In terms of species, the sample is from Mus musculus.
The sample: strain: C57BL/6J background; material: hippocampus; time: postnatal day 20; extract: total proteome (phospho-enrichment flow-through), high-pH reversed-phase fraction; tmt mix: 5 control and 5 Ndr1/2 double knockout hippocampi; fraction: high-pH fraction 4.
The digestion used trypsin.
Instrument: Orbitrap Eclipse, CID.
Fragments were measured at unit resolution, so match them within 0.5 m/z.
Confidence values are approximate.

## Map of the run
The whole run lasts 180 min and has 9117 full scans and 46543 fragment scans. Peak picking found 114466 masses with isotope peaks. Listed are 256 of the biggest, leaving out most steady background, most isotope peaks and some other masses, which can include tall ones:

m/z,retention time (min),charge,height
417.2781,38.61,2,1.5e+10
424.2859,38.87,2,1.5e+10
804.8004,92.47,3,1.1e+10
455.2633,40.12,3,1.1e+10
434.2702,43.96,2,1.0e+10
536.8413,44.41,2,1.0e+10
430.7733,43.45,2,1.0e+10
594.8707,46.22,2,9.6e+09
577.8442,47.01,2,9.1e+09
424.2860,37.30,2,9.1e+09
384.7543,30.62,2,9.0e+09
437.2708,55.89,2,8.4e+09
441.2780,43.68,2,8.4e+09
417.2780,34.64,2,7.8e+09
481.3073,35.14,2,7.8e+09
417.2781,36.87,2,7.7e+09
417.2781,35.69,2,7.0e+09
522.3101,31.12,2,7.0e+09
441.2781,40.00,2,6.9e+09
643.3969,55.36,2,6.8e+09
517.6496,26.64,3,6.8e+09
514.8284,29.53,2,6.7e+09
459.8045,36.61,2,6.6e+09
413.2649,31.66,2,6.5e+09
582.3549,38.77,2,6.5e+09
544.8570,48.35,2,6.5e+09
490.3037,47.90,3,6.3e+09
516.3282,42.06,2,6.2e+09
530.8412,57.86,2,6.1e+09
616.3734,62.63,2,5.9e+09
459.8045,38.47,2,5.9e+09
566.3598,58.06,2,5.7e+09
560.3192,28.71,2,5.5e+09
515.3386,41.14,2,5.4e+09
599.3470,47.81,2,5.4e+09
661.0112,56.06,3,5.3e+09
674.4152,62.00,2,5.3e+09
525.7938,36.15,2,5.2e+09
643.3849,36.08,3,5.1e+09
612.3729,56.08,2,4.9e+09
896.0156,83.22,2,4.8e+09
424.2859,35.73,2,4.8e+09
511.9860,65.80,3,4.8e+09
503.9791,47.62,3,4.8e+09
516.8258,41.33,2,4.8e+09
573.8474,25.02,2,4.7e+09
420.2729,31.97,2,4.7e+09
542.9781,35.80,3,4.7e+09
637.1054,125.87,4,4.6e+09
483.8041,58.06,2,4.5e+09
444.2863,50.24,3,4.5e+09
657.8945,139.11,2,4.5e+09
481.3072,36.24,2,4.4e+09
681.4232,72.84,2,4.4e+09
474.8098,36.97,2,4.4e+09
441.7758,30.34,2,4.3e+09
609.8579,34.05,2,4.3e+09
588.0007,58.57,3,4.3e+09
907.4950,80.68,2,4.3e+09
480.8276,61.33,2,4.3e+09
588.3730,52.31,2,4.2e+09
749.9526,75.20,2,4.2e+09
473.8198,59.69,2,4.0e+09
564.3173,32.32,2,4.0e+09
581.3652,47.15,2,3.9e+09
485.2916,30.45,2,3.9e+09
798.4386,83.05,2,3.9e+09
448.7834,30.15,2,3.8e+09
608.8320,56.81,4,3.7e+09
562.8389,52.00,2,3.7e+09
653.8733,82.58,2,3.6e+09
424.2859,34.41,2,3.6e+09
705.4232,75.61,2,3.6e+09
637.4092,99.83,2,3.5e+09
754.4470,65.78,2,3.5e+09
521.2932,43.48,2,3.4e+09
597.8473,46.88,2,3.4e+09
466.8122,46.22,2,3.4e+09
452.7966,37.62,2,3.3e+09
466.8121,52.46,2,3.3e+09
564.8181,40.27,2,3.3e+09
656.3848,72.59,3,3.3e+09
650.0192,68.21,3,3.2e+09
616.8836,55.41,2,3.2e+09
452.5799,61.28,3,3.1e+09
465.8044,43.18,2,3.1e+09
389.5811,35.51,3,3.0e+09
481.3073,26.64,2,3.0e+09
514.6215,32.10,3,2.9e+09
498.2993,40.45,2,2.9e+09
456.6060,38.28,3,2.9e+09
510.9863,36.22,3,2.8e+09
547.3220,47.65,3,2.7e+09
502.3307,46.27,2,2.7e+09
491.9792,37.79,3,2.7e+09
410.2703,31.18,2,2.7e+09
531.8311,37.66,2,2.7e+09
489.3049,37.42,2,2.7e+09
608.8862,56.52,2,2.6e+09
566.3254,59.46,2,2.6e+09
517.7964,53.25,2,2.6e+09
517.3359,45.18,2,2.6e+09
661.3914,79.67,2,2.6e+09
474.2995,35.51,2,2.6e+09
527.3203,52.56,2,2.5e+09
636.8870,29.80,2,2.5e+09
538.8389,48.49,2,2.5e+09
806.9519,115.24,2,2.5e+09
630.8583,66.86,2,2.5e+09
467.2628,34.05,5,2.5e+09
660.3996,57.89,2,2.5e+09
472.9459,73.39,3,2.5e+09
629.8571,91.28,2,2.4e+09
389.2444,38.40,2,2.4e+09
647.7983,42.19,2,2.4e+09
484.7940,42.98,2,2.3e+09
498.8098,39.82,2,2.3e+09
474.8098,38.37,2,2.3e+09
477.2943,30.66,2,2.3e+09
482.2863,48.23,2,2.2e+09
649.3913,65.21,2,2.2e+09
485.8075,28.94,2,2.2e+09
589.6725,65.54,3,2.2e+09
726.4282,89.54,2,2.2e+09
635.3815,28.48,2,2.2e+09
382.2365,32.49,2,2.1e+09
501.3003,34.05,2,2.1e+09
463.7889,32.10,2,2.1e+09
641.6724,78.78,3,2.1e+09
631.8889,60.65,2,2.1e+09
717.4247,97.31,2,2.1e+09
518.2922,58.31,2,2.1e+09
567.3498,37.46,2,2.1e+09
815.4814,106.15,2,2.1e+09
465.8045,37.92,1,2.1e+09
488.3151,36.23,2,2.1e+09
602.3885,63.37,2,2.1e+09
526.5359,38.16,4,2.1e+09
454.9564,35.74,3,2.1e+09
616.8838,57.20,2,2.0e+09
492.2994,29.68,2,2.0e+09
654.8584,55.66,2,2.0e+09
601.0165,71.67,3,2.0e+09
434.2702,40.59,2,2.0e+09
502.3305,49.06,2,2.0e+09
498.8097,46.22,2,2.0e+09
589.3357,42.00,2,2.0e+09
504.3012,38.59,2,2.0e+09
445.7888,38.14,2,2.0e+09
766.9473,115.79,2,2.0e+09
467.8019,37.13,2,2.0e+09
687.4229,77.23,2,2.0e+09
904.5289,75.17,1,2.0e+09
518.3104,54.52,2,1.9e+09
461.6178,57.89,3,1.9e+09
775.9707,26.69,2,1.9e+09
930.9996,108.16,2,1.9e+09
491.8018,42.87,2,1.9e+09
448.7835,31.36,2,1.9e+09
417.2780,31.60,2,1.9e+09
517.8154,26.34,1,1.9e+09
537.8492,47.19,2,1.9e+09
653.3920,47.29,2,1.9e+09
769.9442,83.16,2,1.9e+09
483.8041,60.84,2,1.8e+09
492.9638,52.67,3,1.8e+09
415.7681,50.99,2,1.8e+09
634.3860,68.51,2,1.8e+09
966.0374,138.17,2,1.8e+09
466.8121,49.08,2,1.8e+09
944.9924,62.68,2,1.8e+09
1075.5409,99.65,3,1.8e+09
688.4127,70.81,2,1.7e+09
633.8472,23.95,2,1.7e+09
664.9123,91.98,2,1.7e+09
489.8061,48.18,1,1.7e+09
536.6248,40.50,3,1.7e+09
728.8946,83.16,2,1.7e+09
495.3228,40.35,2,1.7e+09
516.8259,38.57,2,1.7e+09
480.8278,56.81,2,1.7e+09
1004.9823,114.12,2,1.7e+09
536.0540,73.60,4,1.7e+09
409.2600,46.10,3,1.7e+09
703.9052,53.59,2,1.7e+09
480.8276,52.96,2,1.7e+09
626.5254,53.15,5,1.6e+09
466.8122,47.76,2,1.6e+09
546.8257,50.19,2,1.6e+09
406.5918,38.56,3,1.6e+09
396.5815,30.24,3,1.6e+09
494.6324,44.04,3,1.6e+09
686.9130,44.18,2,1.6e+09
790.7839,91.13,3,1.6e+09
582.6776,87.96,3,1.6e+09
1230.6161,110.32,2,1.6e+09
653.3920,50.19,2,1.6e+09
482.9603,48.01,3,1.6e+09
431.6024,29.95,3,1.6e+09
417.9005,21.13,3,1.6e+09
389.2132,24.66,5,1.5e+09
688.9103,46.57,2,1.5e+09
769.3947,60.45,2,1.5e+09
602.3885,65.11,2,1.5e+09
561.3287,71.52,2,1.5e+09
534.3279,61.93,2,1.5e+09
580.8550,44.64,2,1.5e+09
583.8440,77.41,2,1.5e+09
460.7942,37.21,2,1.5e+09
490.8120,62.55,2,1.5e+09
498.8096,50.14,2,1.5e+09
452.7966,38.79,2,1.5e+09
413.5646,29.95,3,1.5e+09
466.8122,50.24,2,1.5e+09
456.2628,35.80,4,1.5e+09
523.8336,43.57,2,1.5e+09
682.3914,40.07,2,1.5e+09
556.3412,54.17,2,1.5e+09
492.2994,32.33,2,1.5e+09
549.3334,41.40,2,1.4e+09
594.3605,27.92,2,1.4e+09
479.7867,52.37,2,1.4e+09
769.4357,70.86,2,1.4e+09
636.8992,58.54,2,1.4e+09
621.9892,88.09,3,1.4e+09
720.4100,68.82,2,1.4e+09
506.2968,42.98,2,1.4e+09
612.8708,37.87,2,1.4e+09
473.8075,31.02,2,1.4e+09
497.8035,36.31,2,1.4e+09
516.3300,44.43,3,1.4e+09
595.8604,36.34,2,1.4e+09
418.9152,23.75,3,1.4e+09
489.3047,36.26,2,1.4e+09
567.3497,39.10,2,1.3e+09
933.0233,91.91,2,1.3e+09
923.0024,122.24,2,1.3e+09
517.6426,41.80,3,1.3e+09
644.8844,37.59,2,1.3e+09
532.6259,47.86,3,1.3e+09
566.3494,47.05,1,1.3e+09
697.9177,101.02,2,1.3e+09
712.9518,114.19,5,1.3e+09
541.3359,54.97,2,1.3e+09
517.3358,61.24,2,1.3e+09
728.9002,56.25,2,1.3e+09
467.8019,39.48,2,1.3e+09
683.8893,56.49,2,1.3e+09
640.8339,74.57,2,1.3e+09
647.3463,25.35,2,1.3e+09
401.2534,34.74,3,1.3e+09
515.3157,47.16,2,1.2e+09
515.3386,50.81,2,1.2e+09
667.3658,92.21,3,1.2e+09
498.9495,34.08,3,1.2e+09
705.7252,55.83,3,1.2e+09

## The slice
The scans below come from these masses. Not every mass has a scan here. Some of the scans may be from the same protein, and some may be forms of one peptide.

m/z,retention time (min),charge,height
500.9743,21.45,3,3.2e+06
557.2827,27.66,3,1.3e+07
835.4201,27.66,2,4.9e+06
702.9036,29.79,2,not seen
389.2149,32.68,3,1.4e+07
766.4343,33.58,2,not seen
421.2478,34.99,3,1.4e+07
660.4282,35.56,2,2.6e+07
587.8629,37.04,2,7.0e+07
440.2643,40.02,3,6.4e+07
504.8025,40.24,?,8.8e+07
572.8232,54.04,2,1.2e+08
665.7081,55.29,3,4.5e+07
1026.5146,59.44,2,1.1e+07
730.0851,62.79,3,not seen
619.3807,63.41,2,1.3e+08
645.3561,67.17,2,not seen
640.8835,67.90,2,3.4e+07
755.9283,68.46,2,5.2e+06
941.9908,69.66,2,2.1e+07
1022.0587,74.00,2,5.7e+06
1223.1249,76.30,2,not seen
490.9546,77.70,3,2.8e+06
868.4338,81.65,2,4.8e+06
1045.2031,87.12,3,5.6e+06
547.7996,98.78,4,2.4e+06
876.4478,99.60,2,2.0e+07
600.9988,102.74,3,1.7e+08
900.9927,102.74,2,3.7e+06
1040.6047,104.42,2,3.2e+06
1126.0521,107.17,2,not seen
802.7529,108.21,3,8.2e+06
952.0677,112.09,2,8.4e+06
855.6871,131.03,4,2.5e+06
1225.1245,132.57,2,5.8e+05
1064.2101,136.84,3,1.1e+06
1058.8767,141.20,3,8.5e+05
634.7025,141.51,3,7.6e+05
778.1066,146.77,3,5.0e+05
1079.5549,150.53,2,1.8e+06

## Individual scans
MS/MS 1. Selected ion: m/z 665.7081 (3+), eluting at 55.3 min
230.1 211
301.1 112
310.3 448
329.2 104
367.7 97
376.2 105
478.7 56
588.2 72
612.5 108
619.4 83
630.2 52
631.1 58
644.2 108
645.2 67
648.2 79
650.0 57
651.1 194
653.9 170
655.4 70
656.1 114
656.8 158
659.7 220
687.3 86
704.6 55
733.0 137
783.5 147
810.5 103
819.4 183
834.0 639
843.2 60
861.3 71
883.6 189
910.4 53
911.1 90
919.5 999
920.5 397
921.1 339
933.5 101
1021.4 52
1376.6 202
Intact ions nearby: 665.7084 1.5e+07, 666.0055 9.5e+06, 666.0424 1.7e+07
Likeliest peptide: (tmt)-VTTGVSSIASEDSRK(tmt) [almost certain, 99%]
From: Teneurin-2 (Tenm2, Q9WTS5)
Labelled peaks:
376.2	y1 +K(tmt)
619.4	y3 +SR
310.3	y3^2+
367.7	y4^2+ +D
1021.4	y7 +ASE
704.6	y11^2+
733.0	y12^2+ +G
783.5	y13^2+ +T
834.0	y14^2+ +T
329.2	b1 +(tmt)-V
588.2	b4 +TTG
687.3	b5 +V
861.3	b7 +SS
1376.6	b12
810.5	b14^2+ +SR
933.5	y6-NH3
478.7	b8-H2O^2+
301.1	a1
659.7	prec-H2O^3+

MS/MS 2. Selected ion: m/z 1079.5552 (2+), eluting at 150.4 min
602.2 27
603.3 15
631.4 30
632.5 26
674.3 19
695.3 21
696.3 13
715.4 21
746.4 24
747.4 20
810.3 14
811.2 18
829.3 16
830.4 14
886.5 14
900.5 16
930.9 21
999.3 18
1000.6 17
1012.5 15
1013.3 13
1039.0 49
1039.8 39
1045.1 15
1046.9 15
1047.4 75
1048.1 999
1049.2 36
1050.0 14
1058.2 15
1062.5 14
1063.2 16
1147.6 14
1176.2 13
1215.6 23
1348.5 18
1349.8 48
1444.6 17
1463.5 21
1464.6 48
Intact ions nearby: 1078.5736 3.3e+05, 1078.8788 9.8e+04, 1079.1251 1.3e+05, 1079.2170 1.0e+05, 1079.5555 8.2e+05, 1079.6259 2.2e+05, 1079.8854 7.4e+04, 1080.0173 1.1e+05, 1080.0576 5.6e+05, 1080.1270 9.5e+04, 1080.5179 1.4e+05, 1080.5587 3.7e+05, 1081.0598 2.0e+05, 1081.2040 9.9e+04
Likeliest peptide: (tmt)-ESGVINGLFSDDM(ox)LFLR [highly likely, 90%]
From: WD repeat-containing protein 47 (Wdr47, Q8CGF6)
Labelled peaks:
695.3	y5
602.2	b4
715.4	b5 +I
1463.5	b12
1215.6	b10-H2O

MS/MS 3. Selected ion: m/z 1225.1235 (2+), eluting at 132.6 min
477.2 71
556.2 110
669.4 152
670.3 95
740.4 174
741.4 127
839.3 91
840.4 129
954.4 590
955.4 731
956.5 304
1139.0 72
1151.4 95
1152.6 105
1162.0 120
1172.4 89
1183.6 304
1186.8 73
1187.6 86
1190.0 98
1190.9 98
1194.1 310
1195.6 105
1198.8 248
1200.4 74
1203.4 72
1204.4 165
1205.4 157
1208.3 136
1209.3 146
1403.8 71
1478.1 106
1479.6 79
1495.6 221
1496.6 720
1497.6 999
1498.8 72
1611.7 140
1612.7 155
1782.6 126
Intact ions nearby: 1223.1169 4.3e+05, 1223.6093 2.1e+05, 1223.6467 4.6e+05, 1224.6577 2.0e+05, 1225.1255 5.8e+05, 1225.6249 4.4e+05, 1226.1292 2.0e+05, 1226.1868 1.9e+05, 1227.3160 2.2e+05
Likeliest peptide: (tmt)-YYLAVDPVTGSLYVSDTNSR [highly likely, 90%]
From: Teneurin-2 (Tenm2, Q9WTS5)
Labelled peaks:
477.2	y4
1495.6	y14
556.2	b2 +(tmt)-YY
669.4	b3 +L
740.4	b4 +A
839.3	b5 +V
954.4	b6 +D

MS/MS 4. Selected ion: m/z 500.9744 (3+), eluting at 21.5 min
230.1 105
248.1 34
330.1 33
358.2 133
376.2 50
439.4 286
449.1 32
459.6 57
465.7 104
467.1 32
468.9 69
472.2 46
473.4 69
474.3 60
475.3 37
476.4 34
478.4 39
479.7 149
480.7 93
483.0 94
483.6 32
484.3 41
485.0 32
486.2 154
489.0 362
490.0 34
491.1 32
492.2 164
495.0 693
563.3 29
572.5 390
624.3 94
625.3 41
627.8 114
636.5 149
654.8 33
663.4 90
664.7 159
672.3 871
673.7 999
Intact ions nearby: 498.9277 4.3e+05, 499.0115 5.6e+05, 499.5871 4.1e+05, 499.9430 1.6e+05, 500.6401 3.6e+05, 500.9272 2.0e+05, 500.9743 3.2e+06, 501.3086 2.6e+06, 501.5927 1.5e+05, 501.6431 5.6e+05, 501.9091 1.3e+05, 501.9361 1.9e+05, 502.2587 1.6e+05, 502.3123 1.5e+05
Likeliest peptide: (tmt)-QHEGSK(tmt)K(tmt) [highly likely, 90%]
From: Serine--tRNA ligase, cytoplasmic (Sars1, P26638)
Labelled peaks:
439.4	y4^2+
572.5	y6^2+ +HE
358.2	b1 +(tmt)-Q
624.3	b3 +HE
625.3	b3 isotope

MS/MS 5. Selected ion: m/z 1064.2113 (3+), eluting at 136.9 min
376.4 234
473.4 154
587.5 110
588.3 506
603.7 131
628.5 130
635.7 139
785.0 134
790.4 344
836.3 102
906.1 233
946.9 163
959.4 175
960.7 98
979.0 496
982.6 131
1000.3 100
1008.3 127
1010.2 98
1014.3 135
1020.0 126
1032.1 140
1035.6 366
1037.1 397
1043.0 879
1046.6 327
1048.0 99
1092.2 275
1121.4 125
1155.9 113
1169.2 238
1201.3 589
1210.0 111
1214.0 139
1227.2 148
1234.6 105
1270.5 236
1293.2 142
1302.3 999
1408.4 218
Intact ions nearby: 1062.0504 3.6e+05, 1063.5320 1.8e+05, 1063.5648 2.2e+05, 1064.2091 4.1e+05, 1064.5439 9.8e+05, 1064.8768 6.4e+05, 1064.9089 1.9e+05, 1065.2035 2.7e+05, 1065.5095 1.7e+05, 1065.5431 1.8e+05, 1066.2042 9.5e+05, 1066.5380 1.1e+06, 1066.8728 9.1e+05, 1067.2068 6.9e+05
Likeliest peptide: (tmt)-IM(ox)RPTDVPDQGLLC(cam)DLLW(diox)SDPDK(tmt) [less likely, 35%]
From: Serine/threonine-protein phosphatase PP1-alpha catalytic subunit (Ppp1ca, P62137) (or a close relative), if the peptide is right
Labelled peaks:
376.4	y1 +K(tmt)
588.3	y3 +PD
790.4	y5 +SD
1008.3	y6 +W(diox)
1121.4	y7 +L
1234.6	y8 +L
959.4	b6
1270.5	b9 +VPD
635.7	b9^2+
785.0	b12^2+ +QGL
979.0	b15^2+ +LC(cam)D
1035.6	b16^2+ +L
1092.2	b17^2+ +L
1201.3	b18^2+ +W(diox)
1302.3	b20^2+ +SD
1408.4	b22^2+ +PD
628.5	b3-H2O
1293.2	b20-H2O^2+

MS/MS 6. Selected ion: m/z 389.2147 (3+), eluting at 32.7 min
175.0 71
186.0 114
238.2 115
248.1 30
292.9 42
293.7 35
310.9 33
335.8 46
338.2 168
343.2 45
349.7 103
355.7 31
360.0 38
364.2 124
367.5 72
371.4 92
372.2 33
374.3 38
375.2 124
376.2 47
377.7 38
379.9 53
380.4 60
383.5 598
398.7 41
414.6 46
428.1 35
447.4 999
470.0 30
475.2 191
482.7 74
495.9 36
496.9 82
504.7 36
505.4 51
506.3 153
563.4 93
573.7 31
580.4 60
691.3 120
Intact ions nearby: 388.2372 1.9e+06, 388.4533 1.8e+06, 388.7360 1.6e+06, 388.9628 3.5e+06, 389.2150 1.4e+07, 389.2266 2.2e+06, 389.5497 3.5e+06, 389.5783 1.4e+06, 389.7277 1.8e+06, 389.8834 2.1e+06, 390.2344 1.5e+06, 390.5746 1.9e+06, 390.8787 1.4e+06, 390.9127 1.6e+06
Likeliest peptide: (tmt)-LYGQHYR [almost certain, 99%]
From: Ectonucleoside triphosphate diphosphohydrolase 2 (Entpd2, O55026)
Labelled peaks:
175.0	y1 +R
338.2	y2 +Y
475.2	y3 +H
238.2	y3^2+
343.2	b1 +(tmt)-L
506.3	b2 +Y
563.4	b3 +G
691.3	b4 +Q
383.5	prec-H2O^3+

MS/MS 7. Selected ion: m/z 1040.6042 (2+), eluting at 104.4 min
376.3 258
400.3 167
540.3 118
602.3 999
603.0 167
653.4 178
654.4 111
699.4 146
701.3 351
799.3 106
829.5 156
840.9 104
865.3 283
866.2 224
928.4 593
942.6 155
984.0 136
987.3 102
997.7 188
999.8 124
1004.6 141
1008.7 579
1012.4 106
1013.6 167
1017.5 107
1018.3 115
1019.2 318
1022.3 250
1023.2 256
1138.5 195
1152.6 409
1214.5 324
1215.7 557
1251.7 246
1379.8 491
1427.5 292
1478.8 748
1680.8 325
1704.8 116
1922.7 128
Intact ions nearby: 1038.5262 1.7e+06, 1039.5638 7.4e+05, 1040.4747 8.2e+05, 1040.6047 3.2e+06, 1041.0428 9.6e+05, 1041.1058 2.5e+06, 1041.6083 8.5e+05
Likeliest peptide: (tmt)-GLPSSQEPLLQVPEK(tmt) [almost certain, 99%]
From: Transforming acidic coiled-coil-containing protein 2 (Tacc2, Q9JJG0)
Labelled peaks:
376.3	y1 +K(tmt)
602.3	y3 +PE
701.3	y4 +V
829.5	y5 +Q
942.6	y6 +L
1152.6	y8 +PL
1680.8	y13
840.9	y13^2+
400.3	b2 +(tmt)-GL
799.3	b6
928.4	b7 +E
1138.5	b9 +PL
1251.7	b10 +L
1379.8	b11 +Q
1478.8	b12 +V
1704.8	b14 +PE
653.4	b5-H2O

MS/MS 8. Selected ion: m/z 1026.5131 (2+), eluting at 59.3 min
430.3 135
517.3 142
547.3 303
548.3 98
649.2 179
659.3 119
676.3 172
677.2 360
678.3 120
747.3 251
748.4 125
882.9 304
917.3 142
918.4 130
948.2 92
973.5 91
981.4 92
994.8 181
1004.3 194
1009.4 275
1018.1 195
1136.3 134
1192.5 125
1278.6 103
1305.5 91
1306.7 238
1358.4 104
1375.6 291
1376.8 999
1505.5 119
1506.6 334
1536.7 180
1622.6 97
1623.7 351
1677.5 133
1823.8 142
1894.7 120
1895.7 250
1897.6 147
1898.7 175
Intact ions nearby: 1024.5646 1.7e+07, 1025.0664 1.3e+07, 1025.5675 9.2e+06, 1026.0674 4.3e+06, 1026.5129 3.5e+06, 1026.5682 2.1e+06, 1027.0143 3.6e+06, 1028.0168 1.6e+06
Likeliest peptide: (tmt)-SISC(cam)PSC(cam)NGLAEGNK(tmt) [almost certain, 99%]
From: Teneurin-2 (Tenm2, Q9WTS5)
Labelled peaks:
547.3	y3 +GNK(tmt)
676.3	y4 +E
747.3	y5 +A
917.3	y7 +GL
1278.6	y10 +SC(cam)N
1375.6	y11 +P
1622.6	y13 +SC(cam)
430.3	b2 +(tmt)-SI
517.3	b3 +S
677.2	b4 +C(cam)
1192.5	b9
1305.5	b10 +L
1505.5	b12 +AE
649.2	a4
659.3	b4-H2O or y4-NH3
548.3	y3 isotope
678.3	b4 isotope
748.4	y5 isotope

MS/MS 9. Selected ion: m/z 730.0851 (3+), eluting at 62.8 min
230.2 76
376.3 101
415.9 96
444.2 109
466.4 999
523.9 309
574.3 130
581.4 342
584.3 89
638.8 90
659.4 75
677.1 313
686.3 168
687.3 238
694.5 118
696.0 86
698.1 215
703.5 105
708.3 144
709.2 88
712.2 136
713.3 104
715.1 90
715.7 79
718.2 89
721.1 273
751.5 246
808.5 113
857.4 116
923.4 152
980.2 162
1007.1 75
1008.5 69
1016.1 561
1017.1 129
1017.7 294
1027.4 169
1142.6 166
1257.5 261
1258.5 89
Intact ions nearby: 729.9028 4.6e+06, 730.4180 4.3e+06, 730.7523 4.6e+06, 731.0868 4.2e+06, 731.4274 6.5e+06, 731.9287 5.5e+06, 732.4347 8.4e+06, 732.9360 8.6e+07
Likeliest peptide: (tmt)-LGSSLPQDDDTPK(tmt)K(tmt) [almost certain, 99%]
From: Transforming acidic coiled-coil-containing protein 2 (Tacc2, Q9JJG0)
Labelled peaks:
376.3	y1 +K(tmt)
415.9	y3^2+ +PK(tmt)
466.4	y4^2+ +T
523.9	y5^2+ +D
581.4	y6^2+ +D
638.8	y7^2+ +D
751.5	y9^2+ +PQ
923.4	y13^2+
574.3	b4
687.3	b5 +L
1027.4	b8 +PQD
1142.6	b9 +D
1257.5	b10 +D
659.4	a5
1258.5	b10 isotope

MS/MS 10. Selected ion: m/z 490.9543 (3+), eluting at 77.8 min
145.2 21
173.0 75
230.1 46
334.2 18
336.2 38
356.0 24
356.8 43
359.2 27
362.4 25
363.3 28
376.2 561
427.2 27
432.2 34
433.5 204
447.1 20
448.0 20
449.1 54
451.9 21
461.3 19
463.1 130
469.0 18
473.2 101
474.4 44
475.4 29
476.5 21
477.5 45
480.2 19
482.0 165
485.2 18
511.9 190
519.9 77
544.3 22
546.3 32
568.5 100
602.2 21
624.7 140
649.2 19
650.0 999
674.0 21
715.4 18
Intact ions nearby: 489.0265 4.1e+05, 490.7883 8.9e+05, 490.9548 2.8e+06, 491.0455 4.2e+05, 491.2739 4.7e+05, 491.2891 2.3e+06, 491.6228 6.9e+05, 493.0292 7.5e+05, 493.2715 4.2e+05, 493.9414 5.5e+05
Likeliest peptide: TAYLPHELLGK(tmt) [almost certain, 99%]
From: Small ribosomal subunit protein mS29 (Dap3, Q9ER88)
Labelled peaks:
376.2	y1 +K(tmt)
511.9	y7^2+
568.5	y8^2+ +L
650.0	y9^2+ +Y
173.0	b2 +TA
336.2	b3 +Y
449.1	b4 +L
519.9	b9^2+
359.2	y1-NH3
145.2	a2
433.5	y2 or y9^3+
463.1	b8^2+ or y6^2+

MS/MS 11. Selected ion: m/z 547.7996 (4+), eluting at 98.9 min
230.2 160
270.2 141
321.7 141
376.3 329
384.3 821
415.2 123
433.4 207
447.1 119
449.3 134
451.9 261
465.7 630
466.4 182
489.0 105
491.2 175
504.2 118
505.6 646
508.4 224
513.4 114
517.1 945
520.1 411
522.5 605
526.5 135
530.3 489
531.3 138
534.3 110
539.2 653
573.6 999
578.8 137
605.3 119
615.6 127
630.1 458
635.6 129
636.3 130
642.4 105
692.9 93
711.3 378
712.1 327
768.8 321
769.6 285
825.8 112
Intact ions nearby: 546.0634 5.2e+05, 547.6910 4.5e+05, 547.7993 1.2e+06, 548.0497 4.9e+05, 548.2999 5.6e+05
Likeliest peptide: (tmt)-DGHLDYLIGGLYHEK(tmt) [almost certain, 99%]
From: WD repeat-containing protein 89 (Wdr89, Q9D0R9)
Labelled peaks:
376.3	y1 +K(tmt)
505.6	y2 +E
642.4	y3 +H
321.7	y3^2+
517.1	y7^2+
573.6	y8^2+ +I
630.1	y9^2+ +L
711.3	y10^2+ +Y
768.8	y11^2+ +D
825.8	y12^2+ +L
615.6	y14^3+ +GH
539.2	b3 +(tmt)-DGH
270.2	b3^2+
465.7	b6^2+ +LDY
522.5	b7^2+ +L
578.8	b8^2+ +I
636.3	b10^2+ +GG
605.3	b14^3+
384.3	b5^2+ or b2-H2O

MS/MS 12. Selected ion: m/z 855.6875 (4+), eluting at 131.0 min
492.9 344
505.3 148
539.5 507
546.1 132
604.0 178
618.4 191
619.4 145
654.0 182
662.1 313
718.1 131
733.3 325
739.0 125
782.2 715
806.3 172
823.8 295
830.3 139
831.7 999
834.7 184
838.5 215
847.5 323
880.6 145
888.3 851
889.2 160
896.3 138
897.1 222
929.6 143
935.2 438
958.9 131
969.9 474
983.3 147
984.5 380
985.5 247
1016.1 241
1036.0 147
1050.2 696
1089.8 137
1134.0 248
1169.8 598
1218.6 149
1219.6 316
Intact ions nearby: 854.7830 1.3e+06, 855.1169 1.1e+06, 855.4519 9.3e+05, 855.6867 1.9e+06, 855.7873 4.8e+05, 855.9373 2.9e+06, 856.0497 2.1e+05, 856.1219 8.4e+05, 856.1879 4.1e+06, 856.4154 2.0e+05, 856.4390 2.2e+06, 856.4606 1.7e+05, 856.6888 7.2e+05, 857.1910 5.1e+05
Likeliest peptide: (tmt)-NSDRLFDEVQEVIYC(cam)PAAVHNDLEK(tmt) [almost certain, 99%]
From: Secernin-3 (Scrn3, Q3TMH2)
Labelled peaks:
505.3	y2 +EK(tmt)
618.4	y3 +L
733.3	y4 +D
847.5	y5 +N
984.5	y6 +H
492.9	y6^2+
662.1	y10^2+
823.8	y12^2+ +YC(cam)
929.6	y14^2+ +VI
739.0	y17^3+ +VQE
958.9	y22^3+
546.1	b3 +(tmt)-NSD
539.5	b7^2+
604.0	b8^2+ +E
831.7	b12^2+
888.3	b13^2+ +I
969.9	b14^2+ +Y
1134.0	b17^2+ +C(cam)PA
1218.6	b19^2+ +AV
935.2	b22^3+ +HND
830.3	y5-NH3
782.2	b11^2+ or y18^3+
985.5	y6 isotope

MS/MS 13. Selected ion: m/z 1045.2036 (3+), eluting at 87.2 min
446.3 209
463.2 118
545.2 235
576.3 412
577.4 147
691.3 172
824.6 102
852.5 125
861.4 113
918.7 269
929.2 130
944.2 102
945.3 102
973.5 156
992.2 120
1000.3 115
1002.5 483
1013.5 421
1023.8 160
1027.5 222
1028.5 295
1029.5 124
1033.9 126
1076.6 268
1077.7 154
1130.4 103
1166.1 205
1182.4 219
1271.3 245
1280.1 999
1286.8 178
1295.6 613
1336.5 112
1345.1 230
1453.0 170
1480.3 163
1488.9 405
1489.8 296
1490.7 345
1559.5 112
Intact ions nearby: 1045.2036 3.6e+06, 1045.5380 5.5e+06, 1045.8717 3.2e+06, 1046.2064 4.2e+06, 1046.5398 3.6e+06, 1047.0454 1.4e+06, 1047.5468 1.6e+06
Likeliest peptide: (tmt)-SEVPERPNNC(cam)YAGPSGLGTGGLDISK(tmt) [highly likely, 90%]
From: Proline-rich transmembrane protein 3 (Prrt3, Q6PE13)
Labelled peaks:
463.2	y2 +SK(tmt)
576.3	y3 +I
691.3	y4 +D
918.7	y7 +GGL
1076.6	y9 +GT
1182.4	y21^2+
1295.6	y23^2+ +PE
1345.1	y24^2+ +V
446.3	b2 +(tmt)-SE
545.2	b3 +V
1280.1	b23^2+
1002.5	y8-NH3
852.5	b13^2+ or y16-H2O^2+
861.4	y6 or y16^2+
1336.5	b24^2+ or y24-NH3^2+
577.4	y3 isotope
1077.7	y9 isotope

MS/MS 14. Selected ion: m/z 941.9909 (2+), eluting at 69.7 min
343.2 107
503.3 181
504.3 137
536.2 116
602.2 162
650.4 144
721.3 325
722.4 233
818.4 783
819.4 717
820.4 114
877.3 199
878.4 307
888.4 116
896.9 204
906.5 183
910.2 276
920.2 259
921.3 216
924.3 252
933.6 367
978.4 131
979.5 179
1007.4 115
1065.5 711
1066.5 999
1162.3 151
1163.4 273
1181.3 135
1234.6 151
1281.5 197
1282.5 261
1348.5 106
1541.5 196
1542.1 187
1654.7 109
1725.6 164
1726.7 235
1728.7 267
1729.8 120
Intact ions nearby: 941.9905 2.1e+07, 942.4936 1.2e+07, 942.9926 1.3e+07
Likeliest peptide: (tmt)-IC(cam)VTDSTGVANC(cam)K(tmt) [almost certain, 99%]
From: Claudin-10 (Cldn10, Q9Z0S6)
Labelled peaks:
536.2	y2 +C(cam)K(tmt)
650.4	y3 +N
721.3	y4 +A
820.4	y5 +V
877.3	y6 +G
978.4	y7 +T
1065.5	y8 +S
1281.5	y10 +TD
343.2	b1 +(tmt)-I
503.3	b2 +C(cam)
602.2	b3 +V
818.4	b5 +TD
1163.4	y9-NH3

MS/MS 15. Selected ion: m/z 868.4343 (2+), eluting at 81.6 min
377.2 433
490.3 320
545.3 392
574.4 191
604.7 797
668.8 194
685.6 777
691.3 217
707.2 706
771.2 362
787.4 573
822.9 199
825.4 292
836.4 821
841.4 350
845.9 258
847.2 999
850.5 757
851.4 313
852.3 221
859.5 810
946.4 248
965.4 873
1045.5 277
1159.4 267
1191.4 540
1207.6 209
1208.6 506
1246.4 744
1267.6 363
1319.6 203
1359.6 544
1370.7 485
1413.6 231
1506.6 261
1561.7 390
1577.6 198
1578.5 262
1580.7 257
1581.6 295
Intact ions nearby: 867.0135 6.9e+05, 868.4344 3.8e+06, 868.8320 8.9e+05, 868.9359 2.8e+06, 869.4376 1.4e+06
Likeliest peptide: (tmt)-FLSNC(cam)NPEQLER [almost certain, 99%]
From: Small ribosomal subunit protein mS29 (Dap3, Q9ER88)
Labelled peaks:
545.3	y4
771.2	y6 +PE
1159.4	y9 +NC(cam)N
1246.4	y10 +S
1359.6	y11 +L
377.2	b1 +(tmt)-F
490.3	b2 +L
691.3	b4 +SN
965.4	b6 +C(cam)N
1191.4	b8 +PE
1319.6	b9 +Q
1561.7	b11 +LE
1045.5	y8 or b7-NH3
859.5	prec-H2O^2+

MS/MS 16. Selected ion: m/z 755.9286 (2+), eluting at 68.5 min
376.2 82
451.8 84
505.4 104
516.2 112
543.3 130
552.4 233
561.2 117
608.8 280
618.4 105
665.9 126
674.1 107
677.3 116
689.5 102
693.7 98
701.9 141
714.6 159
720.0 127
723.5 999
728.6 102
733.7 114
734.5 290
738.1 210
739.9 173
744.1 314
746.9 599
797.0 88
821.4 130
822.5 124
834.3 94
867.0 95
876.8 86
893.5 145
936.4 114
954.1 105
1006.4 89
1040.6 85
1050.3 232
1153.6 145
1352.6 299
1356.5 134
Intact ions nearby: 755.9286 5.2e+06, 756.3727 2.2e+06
Likeliest peptide: (tmt)-SAFSEAALEK(tmt) [highly likely, 90%]
From: Regulation of nuclear pre-mRNA domain-containing protein 1A (Rprd1a, Q8VDS4)
Labelled peaks:
376.2	y1 +K(tmt)
505.4	y2 +E
618.4	y3 +L
689.5	y4 +A
893.5	b7
1006.4	b8 +L
746.9	prec-H2O^2+

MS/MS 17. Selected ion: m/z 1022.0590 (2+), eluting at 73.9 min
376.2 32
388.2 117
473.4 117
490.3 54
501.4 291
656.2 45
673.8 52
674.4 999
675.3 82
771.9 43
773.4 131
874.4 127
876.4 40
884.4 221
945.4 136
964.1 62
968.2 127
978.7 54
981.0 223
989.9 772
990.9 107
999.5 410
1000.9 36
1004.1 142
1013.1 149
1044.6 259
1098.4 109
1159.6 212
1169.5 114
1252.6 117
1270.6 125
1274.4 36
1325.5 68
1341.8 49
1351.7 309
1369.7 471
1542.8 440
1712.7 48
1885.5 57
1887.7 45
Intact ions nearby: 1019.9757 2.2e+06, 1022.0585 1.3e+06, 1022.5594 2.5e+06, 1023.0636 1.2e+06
Likeliest peptide: (tmt)-TGLPGNDDVATVPSGGK(tmt) [almost certain, 99%]
From: Teneurin-2 (Tenm2, Q9WTS5)
Labelled peaks:
376.2	y1 +K(tmt)
490.3	y3 +GG
674.4	y5 +PS
773.4	y6 +V
874.4	y7 +T
945.4	y8 +A
1044.6	y9 +V
1159.6	y10 +D
1274.4	y11 +D
1542.8	y14 +PGN
771.9	y14^2+
1712.7	y16 +GL
388.2	b2 +(tmt)-TG
501.4	b3 +L
884.4	b7
999.5	b8 +D
1098.4	b9 +V
1169.5	b10 +A
1270.6	b11 +T
1369.7	b12 +V
656.2	y5-H2O
1252.6	b11-H2O
1351.7	b12-H2O
1341.8	a12
473.4	a3 or y8^2+
1013.1	prec-H2O^2+
675.3	y5 isotope

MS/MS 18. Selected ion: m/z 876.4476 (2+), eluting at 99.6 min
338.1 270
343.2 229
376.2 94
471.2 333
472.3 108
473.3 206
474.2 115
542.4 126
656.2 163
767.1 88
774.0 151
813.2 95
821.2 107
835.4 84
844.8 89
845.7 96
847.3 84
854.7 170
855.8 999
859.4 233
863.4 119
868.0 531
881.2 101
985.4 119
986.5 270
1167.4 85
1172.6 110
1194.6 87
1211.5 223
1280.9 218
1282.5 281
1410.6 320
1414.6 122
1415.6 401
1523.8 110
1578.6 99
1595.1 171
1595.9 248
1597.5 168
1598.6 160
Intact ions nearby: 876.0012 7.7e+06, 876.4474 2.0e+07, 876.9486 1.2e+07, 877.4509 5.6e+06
Likeliest peptide: (tmt)-LQANTDLWNEYR [almost certain, 99%]
From: EPM2A-interacting protein 1 (Epm2aip1, Q8VEH5)
Labelled peaks:
338.1	y2 +YR
767.1	y5 +WNE
343.2	b1 +(tmt)-L
471.2	b2 +Q
542.4	b3 +A
656.2	b4 +N
985.4	b7 +TDL
1414.6	b10 +WNE
863.4	y6-NH3
472.3	b2 isotope

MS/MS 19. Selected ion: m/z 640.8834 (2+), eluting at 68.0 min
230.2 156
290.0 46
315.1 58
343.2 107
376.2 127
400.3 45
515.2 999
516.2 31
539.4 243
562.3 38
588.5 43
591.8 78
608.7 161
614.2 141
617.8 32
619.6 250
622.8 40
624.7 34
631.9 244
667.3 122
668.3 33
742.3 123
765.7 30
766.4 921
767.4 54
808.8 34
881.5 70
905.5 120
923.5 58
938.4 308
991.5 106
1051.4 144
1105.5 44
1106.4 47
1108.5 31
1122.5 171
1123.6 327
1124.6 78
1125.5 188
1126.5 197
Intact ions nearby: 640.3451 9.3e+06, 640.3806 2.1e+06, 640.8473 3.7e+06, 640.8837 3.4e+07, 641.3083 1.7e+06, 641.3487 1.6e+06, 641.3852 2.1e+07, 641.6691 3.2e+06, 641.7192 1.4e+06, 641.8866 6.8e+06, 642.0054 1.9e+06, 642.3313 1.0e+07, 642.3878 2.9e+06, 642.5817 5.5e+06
Likeliest peptide: (tmt)-LGDVQYK(tmt) [almost certain, 99%]
From: Teneurin-2 (Tenm2, Q9WTS5) (or a close relative)
Labelled peaks:
376.2	y1 +K(tmt)
539.4	y2 +Y
667.3	y3 +Q
766.4	y4 +V
881.5	y5 +D
938.4	y6 +G
343.2	b1 +(tmt)-L
400.3	b2 +G
515.2	b3 +D
614.2	b4 +V
742.3	b5 +Q
905.5	b6 +Y
315.1	a1
631.9	prec-H2O^2+
516.2	b3 isotope
668.3	y3 isotope
767.4	y4 isotope

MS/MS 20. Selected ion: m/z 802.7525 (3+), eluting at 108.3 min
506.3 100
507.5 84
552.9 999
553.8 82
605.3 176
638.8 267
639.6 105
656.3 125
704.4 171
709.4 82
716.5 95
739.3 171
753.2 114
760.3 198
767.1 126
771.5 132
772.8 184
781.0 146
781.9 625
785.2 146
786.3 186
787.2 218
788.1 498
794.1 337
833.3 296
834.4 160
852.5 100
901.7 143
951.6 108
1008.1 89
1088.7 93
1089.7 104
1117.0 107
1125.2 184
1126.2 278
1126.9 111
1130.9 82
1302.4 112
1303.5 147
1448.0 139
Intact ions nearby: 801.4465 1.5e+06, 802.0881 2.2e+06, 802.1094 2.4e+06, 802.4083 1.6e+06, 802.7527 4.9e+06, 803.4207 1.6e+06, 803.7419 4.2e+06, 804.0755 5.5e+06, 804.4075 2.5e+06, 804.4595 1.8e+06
Likeliest peptide: (tmt)-YLVVEPAEGDGALC(cam)LVC(cam)RR [highly likely, 90%]
From: EPM2A-interacting protein 1 (Epm2aip1, Q8VEH5)
Labelled peaks:
552.9	y9^2+
638.8	y11^2+ +GD
739.3	y13^2+ +AE
787.2	y14^2+ +P
901.7	y16^2+ +VE
506.3	b2 +(tmt)-YL
605.3	b3 +V
704.4	b4 +V
833.3	b5 +E
1302.4	b10
772.8	b13^2+ +GAL
852.5	b14^2+ +C(cam)
1117.0	b18^2+
834.4	b5 isotope

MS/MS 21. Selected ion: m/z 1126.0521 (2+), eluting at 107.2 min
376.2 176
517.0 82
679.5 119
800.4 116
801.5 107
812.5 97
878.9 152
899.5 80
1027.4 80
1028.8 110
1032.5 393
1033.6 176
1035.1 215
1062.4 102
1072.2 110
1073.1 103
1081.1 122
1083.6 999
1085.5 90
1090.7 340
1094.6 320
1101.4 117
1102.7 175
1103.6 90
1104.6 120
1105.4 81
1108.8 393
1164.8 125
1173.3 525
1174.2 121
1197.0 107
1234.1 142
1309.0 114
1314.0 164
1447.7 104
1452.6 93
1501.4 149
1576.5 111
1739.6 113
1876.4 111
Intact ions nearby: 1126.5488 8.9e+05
Likeliest peptide: (tmt)-GLLYEC(cam)C(cam)VEFC(cam)QSK(tmt) [about even, 40%]
From: WD repeat-containing protein 47 (Wdr47, Q8CGF6), if the peptide is right
Labelled peaks:
376.2	y1 +K(tmt)
1027.4	y6

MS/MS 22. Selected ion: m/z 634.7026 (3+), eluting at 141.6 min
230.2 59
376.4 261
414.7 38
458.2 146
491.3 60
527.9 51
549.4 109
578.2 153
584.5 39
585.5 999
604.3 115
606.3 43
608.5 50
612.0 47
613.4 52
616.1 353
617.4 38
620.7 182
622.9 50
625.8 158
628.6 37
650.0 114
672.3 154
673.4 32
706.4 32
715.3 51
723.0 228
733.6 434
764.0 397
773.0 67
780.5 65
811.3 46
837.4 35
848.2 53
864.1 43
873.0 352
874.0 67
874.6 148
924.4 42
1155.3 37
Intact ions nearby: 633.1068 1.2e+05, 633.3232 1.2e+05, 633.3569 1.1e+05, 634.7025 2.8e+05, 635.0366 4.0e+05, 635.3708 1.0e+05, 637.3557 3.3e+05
Likeliest peptide: (tmt)-LDVDRILDELDK(tmt) [almost certain, 99%]
From: RNA polymerase II-associated protein 3 (Rpap3, Q9D706)
Labelled peaks:
376.4	y1 +K(tmt)
491.3	y2 +D
604.3	y3 +L
733.6	y4 +E
848.2	y5 +D
616.1	y8^2+ +RIL
723.0	y10^2+ +VD
780.5	y11^2+ +D
458.2	b2 +(tmt)-LD
672.3	b4 +VD
414.7	b5^2+ +R
527.9	b7^2+ +IL
585.5	b8^2+ +D
650.0	b9^2+ +E
706.4	b10^2+ +L
764.0	b11^2+ +D
715.3	y4-H2O
811.3	b5-NH3
628.6	prec-H2O^3+

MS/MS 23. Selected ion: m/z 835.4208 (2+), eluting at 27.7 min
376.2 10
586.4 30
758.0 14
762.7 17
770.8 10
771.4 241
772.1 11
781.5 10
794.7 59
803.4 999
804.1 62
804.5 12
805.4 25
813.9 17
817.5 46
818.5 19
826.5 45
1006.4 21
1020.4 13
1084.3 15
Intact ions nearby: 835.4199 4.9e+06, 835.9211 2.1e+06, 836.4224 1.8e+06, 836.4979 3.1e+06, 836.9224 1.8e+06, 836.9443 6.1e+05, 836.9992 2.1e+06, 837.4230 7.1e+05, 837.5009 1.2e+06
Likeliest peptide: (ac)-M(ox)M(ox)NGRPGHEPLK(tmt) [highly likely, 90%]
From: NADH dehydrogenase [ubiquinone] 1 subunit C2 (Ndufc2, Q9CQ54)
Labelled peaks:
376.2	y1 +K(tmt)
586.4	y3 +PL
1006.4	y7
1084.3	b9
826.5	prec-H2O^2+

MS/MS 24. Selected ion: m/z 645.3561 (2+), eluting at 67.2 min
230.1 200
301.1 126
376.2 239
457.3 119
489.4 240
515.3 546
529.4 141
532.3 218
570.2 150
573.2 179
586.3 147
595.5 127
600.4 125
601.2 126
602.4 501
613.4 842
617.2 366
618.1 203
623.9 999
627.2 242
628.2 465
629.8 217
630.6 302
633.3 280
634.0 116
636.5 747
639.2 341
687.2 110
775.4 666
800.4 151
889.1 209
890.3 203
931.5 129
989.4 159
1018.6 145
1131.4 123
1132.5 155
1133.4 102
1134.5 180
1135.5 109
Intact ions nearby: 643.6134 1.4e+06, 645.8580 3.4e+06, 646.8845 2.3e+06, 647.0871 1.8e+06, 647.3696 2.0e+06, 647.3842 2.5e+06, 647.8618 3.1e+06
Likeliest peptide: (tmt)-AVDATLMSPR [almost certain, 99%]
From: Teneurin-2 (Tenm2, Q9WTS5)
Labelled peaks:
775.4	y7
989.4	y9 +VD
301.1	b1 +(tmt)-A
515.3	b3 +VD
586.3	b4 +A
800.4	b6 +TL
931.5	b7 +M
1018.6	b8 +S
636.5	prec-H2O^2+

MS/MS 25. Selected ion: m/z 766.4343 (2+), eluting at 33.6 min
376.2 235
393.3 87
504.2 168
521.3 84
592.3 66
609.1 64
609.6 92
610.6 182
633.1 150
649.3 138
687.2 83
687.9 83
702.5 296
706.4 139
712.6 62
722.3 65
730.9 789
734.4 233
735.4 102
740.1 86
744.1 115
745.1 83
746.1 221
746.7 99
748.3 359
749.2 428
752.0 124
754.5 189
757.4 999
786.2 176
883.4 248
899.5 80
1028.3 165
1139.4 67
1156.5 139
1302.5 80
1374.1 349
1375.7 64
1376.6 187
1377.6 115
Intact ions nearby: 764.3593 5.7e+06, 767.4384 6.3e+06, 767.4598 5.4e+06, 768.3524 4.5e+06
Likeliest peptide: (tmt)-YQQHLEQK(tmt) [almost certain, 99%]
From: WD repeat-containing protein 47 (Wdr47, Q8CGF6)
Labelled peaks:
376.2	y1 +K(tmt)
633.1	y3 +EQ
746.1	y4 +L
883.4	y5 +H
393.3	b1 +(tmt)-Y
521.3	b2 +Q
649.3	b3 +Q
786.2	b4 +H
899.5	b5 +L
1028.3	b6 +E
1156.5	b7 +Q
504.2	y2 or b2-NH3
757.4	prec-H2O^2+

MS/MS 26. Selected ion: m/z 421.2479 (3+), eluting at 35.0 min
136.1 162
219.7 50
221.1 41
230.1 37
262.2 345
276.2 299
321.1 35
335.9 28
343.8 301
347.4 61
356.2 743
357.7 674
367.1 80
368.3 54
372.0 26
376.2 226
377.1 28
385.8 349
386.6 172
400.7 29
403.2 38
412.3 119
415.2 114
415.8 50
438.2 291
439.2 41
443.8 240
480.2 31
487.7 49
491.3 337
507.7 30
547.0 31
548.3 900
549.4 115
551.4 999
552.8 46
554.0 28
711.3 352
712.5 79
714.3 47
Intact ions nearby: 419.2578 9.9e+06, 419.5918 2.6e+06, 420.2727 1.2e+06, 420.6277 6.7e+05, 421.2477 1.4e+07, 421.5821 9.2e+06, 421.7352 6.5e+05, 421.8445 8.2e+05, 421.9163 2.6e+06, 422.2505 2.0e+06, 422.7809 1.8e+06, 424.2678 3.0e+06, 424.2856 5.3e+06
Likeliest peptide: (tmt)-HALYGDK(tmt) [almost certain, 99%]
From: Regulation of nuclear pre-mRNA domain-containing protein 1A (Rprd1a, Q8VDS4)
Labelled peaks:
376.2	y1 +K(tmt)
491.3	y2 +D
548.3	y3 +G
711.3	y4 +Y
356.2	y4^2+
367.1	b1 +(tmt)-H
438.2	b2 +A
219.7	b2^2+
551.4	b3 +L
276.2	b3^2+
714.3	b4 +Y
357.7	b4^2+
443.8	b6^2+ +GD
415.2	prec-H2O^3+
136.1	imm. Y
549.4	y3 isotope
712.5	y4 isotope

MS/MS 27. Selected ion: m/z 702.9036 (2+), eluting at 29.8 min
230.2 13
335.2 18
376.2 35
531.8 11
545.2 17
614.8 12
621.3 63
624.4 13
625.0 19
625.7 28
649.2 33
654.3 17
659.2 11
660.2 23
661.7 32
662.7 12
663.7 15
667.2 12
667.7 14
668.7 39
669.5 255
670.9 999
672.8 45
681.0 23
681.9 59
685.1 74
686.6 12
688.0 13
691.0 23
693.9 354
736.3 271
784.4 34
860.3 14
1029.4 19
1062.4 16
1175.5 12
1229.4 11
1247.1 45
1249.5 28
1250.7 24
Likeliest peptide: (tmt)-IYDDHRK(tmt) [highly likely, 90%]
From: Teneurin-2 (Tenm2, Q9WTS5) (or a close relative)
Labelled peaks:
376.2	y1 +K(tmt)
669.5	y3 +HR
784.4	y4 +D
621.3	b3 +(tmt)-IYD
736.3	b4 +D
693.9	prec-H2O^2+

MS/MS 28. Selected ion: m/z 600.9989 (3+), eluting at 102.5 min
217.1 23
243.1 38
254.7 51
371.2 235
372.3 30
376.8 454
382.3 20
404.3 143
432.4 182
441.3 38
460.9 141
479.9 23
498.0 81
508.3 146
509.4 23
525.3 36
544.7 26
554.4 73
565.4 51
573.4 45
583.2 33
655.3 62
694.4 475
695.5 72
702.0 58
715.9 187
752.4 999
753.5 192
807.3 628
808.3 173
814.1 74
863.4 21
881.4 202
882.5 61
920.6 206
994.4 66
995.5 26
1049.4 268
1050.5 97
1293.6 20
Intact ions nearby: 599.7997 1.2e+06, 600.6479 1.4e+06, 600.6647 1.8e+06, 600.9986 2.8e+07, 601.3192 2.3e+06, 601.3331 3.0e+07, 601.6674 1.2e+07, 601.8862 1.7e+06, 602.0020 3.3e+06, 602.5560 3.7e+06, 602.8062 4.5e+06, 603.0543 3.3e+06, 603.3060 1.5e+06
Likeliest peptide: (tmt)-TYAEILEPFHPVR [almost certain, 99%]
From: NADH dehydrogenase [ubiquinone] 1 subunit C2 (Ndufc2, Q9CQ54)
Labelled peaks:
371.2	y3 +PVR
508.3	y4 +H
254.7	y4^2+
655.3	y5 +F
752.4	y6 +P
376.8	y6^2+
881.4	y7 +E
441.3	y7^2+
994.4	y8 +L
498.0	y8^2+
554.4	y9^2+ +I
565.4	b3 +(tmt)-TYA
694.4	b4 +E
807.3	b5 +I
404.3	b5^2+
920.6	b6 +L
460.9	b6^2+
1049.4	b7 +E
525.3	b7^2+
1293.6	b9 +PF
715.9	b10^2+ +H
814.1	b12^2+ +PV
863.4	y7-H2O
432.4	y7-H2O^2+
372.3	y3 isotope
509.4	y4 isotope
695.5	b4 isotope
753.5	y6 isotope
808.3	b5 isotope
882.5	y7 isotope
995.5	y8 isotope
1050.5	b7 isotope

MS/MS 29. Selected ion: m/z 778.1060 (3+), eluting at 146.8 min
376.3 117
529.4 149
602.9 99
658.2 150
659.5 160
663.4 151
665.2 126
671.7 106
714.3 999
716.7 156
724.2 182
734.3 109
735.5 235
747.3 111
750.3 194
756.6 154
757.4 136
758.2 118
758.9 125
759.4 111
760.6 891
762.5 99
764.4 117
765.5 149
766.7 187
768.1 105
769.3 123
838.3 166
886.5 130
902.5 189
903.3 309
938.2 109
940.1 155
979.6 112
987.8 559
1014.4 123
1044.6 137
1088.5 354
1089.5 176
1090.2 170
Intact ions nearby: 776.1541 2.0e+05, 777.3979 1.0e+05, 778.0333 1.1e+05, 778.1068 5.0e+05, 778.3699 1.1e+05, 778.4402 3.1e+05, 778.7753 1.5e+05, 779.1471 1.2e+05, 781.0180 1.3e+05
Likeliest peptide: (tmt)-EVLSYLNRLEVEELGLAR [almost certain, 99%]
From: Testis-specific Y-encoded-like protein 5 (Tspyl5, Q69ZB3)
Labelled peaks:
529.4	y5
886.5	y8 +VEE
756.6	y13^2+
938.2	y16^2+ +LSY
602.9	b8^2+
659.5	b9^2+ +L
724.2	b10^2+ +E
902.5	b13^2+ +VEE
769.3	y7-H2O
658.2	y6 or b4
838.3	y14^2+ or b12^2+
987.8	y17^2+ or b15^2+

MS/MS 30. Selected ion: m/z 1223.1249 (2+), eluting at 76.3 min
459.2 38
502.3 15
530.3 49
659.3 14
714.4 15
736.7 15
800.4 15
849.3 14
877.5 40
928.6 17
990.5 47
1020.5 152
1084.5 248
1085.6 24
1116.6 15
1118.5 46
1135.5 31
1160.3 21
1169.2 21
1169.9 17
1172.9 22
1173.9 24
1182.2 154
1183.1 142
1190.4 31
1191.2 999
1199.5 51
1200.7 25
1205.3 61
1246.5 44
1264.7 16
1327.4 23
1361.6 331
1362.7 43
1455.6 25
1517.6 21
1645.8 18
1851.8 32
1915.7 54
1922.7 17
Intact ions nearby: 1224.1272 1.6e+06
Likeliest peptide: (tmt)-GSQPDAELDGAGTSLLRGRC(cam)R [about even, 60%]
From: Proline-rich transmembrane protein 3 (Prrt3, Q6PE13), if the peptide is right
Labelled peaks:
1118.5	y9
1246.5	y11 +AG
1199.5	b10
1327.4	b12 +AG
530.3	y4-H2O
1182.2	b10-NH3
1183.1	b10-NH3 isotope

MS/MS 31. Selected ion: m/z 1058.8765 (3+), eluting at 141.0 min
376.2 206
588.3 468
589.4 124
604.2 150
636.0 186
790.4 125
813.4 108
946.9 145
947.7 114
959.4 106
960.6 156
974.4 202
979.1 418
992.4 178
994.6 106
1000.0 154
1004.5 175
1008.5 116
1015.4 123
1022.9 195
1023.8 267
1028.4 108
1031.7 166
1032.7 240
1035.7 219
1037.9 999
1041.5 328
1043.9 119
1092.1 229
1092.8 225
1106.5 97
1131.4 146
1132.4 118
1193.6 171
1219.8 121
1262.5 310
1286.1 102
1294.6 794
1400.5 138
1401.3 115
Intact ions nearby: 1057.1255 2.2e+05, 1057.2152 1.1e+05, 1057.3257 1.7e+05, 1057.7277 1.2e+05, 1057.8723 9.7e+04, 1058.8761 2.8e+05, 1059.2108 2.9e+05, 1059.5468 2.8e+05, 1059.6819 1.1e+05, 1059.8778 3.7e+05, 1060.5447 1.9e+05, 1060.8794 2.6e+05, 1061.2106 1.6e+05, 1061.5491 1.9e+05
Likeliest peptide: (tmt)-IM(ox)RPTDVPDQGLLC(cam)DLLW(ox)SDPDK(tmt) [less likely, 35%]
From: Serine/threonine-protein phosphatase PP1-alpha catalytic subunit (Ppp1ca, P62137) (or a close relative), if the peptide is right
Labelled peaks:
376.2	y1 +K(tmt)
588.3	y3 +PD
790.4	y5 +SD
992.4	y6 +W(ox)
959.4	b6
636.0	b9^2+ +VPD
979.1	b15^2+
1035.7	b16^2+ +L
1092.1	b17^2+ +L
1294.6	b20^2+ +W(ox)SD
1400.5	b22^2+ +PD
974.4	y6-H2O
1041.5	b7-NH3
589.4	y3 isotope

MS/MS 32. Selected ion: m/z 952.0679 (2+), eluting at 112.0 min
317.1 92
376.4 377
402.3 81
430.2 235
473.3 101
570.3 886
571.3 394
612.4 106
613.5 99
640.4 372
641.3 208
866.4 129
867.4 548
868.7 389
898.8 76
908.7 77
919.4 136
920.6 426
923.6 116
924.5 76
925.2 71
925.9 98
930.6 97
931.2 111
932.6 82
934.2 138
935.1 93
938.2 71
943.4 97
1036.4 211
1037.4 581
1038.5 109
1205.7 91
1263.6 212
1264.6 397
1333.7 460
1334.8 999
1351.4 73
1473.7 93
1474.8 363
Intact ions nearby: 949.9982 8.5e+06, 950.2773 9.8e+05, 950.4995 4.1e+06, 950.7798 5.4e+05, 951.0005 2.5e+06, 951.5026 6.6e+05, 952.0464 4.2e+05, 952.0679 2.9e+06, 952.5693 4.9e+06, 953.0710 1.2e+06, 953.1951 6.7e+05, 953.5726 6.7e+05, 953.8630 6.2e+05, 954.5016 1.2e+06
Likeliest peptide: (tmt)-SLPLPEGLPAEPPK(tmt) [almost certain, 99%]
From: Proline-rich transmembrane protein 3 (Prrt3, Q6PE13)
Labelled peaks:
376.4	y1 +K(tmt)
473.3	y2 +P
570.3	y3 +P
867.4	y6 +PAE
1037.4	y8 +GL
1263.6	y10 +PE
1473.7	y12 +PL
317.1	b1 +(tmt)-S
430.2	b2 +L
640.4	b4 +PL
866.4	b6 +PE
923.6	b7 +G
1036.4	b8 +L
1333.7	b11 +PAE
402.3	a2
612.4	a4
571.3	y3 isotope
924.5	b7 isotope
1038.5	y8 isotope

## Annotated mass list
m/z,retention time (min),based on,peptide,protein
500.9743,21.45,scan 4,(tmt)-QHEGSK(tmt)K(tmt),Sars1
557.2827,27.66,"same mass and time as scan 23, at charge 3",(ac)-M(ox)M(ox)NGRPGHEPLK(tmt),Ndufc2
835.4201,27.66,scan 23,(ac)-M(ox)M(ox)NGRPGHEPLK(tmt),Ndufc2
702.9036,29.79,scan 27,(tmt)-IYDDHRK(tmt),Tenm2 (or a close relative)
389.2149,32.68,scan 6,(tmt)-LYGQHYR,Entpd2
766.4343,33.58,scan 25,(tmt)-YQQHLEQK(tmt),Wdr47
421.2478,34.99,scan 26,(tmt)-HALYGDK(tmt),Rprd1a
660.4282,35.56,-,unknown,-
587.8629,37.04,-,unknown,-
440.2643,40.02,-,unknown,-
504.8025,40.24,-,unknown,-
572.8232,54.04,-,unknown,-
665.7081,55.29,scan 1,(tmt)-VTTGVSSIASEDSRK(tmt),Tenm2
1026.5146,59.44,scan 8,(tmt)-SISC(cam)PSC(cam)NGLAEGNK(tmt),Tenm2
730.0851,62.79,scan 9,(tmt)-LGSSLPQDDDTPK(tmt)K(tmt),Tacc2
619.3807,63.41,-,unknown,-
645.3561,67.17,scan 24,(tmt)-AVDATLMSPR,Tenm2
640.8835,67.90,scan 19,(tmt)-LGDVQYK(tmt),Tenm2 (or a close relative)
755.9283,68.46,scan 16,(tmt)-SAFSEAALEK(tmt),Rprd1a
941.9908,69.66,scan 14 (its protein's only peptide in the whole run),(tmt)-IC(cam)VTDSTGVANC(cam)K(tmt),Cldn10 (rests on one peptide)
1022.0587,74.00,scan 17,(tmt)-TGLPGNDDVATVPSGGK(tmt),Tenm2
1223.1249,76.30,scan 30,(tmt)-GSQPDAELDGAGTSLLRGRC(cam)R (uncertain),"Prrt3, if the peptide is right"
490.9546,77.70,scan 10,TAYLPHELLGK(tmt),Dap3
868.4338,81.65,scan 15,(tmt)-FLSNC(cam)NPEQLER,Dap3
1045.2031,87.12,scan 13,(tmt)-SEVPERPNNC(cam)YAGPSGLGTGGLDISK(tmt),Prrt3
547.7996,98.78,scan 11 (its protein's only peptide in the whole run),(tmt)-DGHLDYLIGGLYHEK(tmt),Wdr89 (rests on one peptide)
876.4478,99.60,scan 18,(tmt)-LQANTDLWNEYR,Epm2aip1
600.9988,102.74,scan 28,(tmt)-TYAEILEPFHPVR,Ndufc2
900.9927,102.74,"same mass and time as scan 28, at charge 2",(tmt)-TYAEILEPFHPVR,Ndufc2
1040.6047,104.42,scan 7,(tmt)-GLPSSQEPLLQVPEK(tmt),Tacc2
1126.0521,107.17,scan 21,(tmt)-GLLYEC(cam)C(cam)VEFC(cam)QSK(tmt) (only a guess),"Wdr47, if the peptide is right"
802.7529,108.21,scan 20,(tmt)-YLVVEPAEGDGALC(cam)LVC(cam)RR,Epm2aip1
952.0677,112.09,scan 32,(tmt)-SLPLPEGLPAEPPK(tmt),Prrt3
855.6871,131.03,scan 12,(tmt)-NSDRLFDEVQEVIYC(cam)PAAVHNDLEK(tmt),Scrn3
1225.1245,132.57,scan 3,(tmt)-YYLAVDPVTGSLYVSDTNSR,Tenm2
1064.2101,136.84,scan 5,(tmt)-IM(ox)RPTDVPDQGLLC(cam)DLLW(diox)SDPDK(tmt) (only a guess),"Ppp1ca (or a close relative), if the peptide is right"
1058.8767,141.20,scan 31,(tmt)-IM(ox)RPTDVPDQGLLC(cam)DLLW(ox)SDPDK(tmt) (only a guess),"Ppp1ca (or a close relative), if the peptide is right"
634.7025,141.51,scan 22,(tmt)-LDVDRILDELDK(tmt),Rpap3
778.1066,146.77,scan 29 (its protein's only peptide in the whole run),(tmt)-EVLSYLNRLEVEELGLAR,Tspyl5 (rests on one peptide)
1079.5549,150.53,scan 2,(tmt)-ESGVINGLFSDDM(ox)LFLR,Wdr47

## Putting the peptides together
- Scans 1, 3, 8, 17, 19, 24 and 27: 7 peptides of Teneurin-2 (Tenm2, Q9WTS5). These scans cover residues 420-436, 1212-1226, 1279-1298, 1340-1349, 1850-1856, 2247-2253 and 2571-2585 of its 2764 residues. 2 of the peptides could also come from a close relative.
- Scans 2 and 25: 2 peptides of WD repeat-containing protein 47 (Wdr47, Q8CGF6). These scans cover residues 37-53 and 437-444 of its 920 residues. Scan 21 may belong here too.
- Scans 7 and 9: 2 peptides of Transforming acidic coiled-coil-containing protein 2 (Tacc2, Q9JJG0). These scans cover residues 733-746 and 800-814 of its 1149 residues.
- Scans 10 and 15: 2 peptides of Small ribosomal subunit protein mS29 (Dap3, Q9ER88). These scans cover residues 314-324 and 375-386 of its 391 residues.
- Scans 13 and 32: 2 peptides of Proline-rich transmembrane protein 3 (Prrt3, Q6PE13). These scans cover residues 269-282 and 717-742 of its 971 residues. Scan 30 may belong here too.
- Scans 16 and 26: 2 peptides of Regulation of nuclear pre-mRNA domain-containing protein 1A (Rprd1a, Q8VDS4). These scans cover residues 2-11 and 127-133 of its 312 residues.
- Scans 18 and 20: 2 peptides of EPM2A-interacting protein 1 (Epm2aip1, Q8VEH5). These scans cover residues 26-44 and 511-522 of its 606 residues.
- Scans 23 and 28: 2 peptides of NADH dehydrogenase [ubiquinone] 1 subunit C2 (Ndufc2, Q9CQ54). These scans cover residues 1-12 and 108-120 of its 120 residues.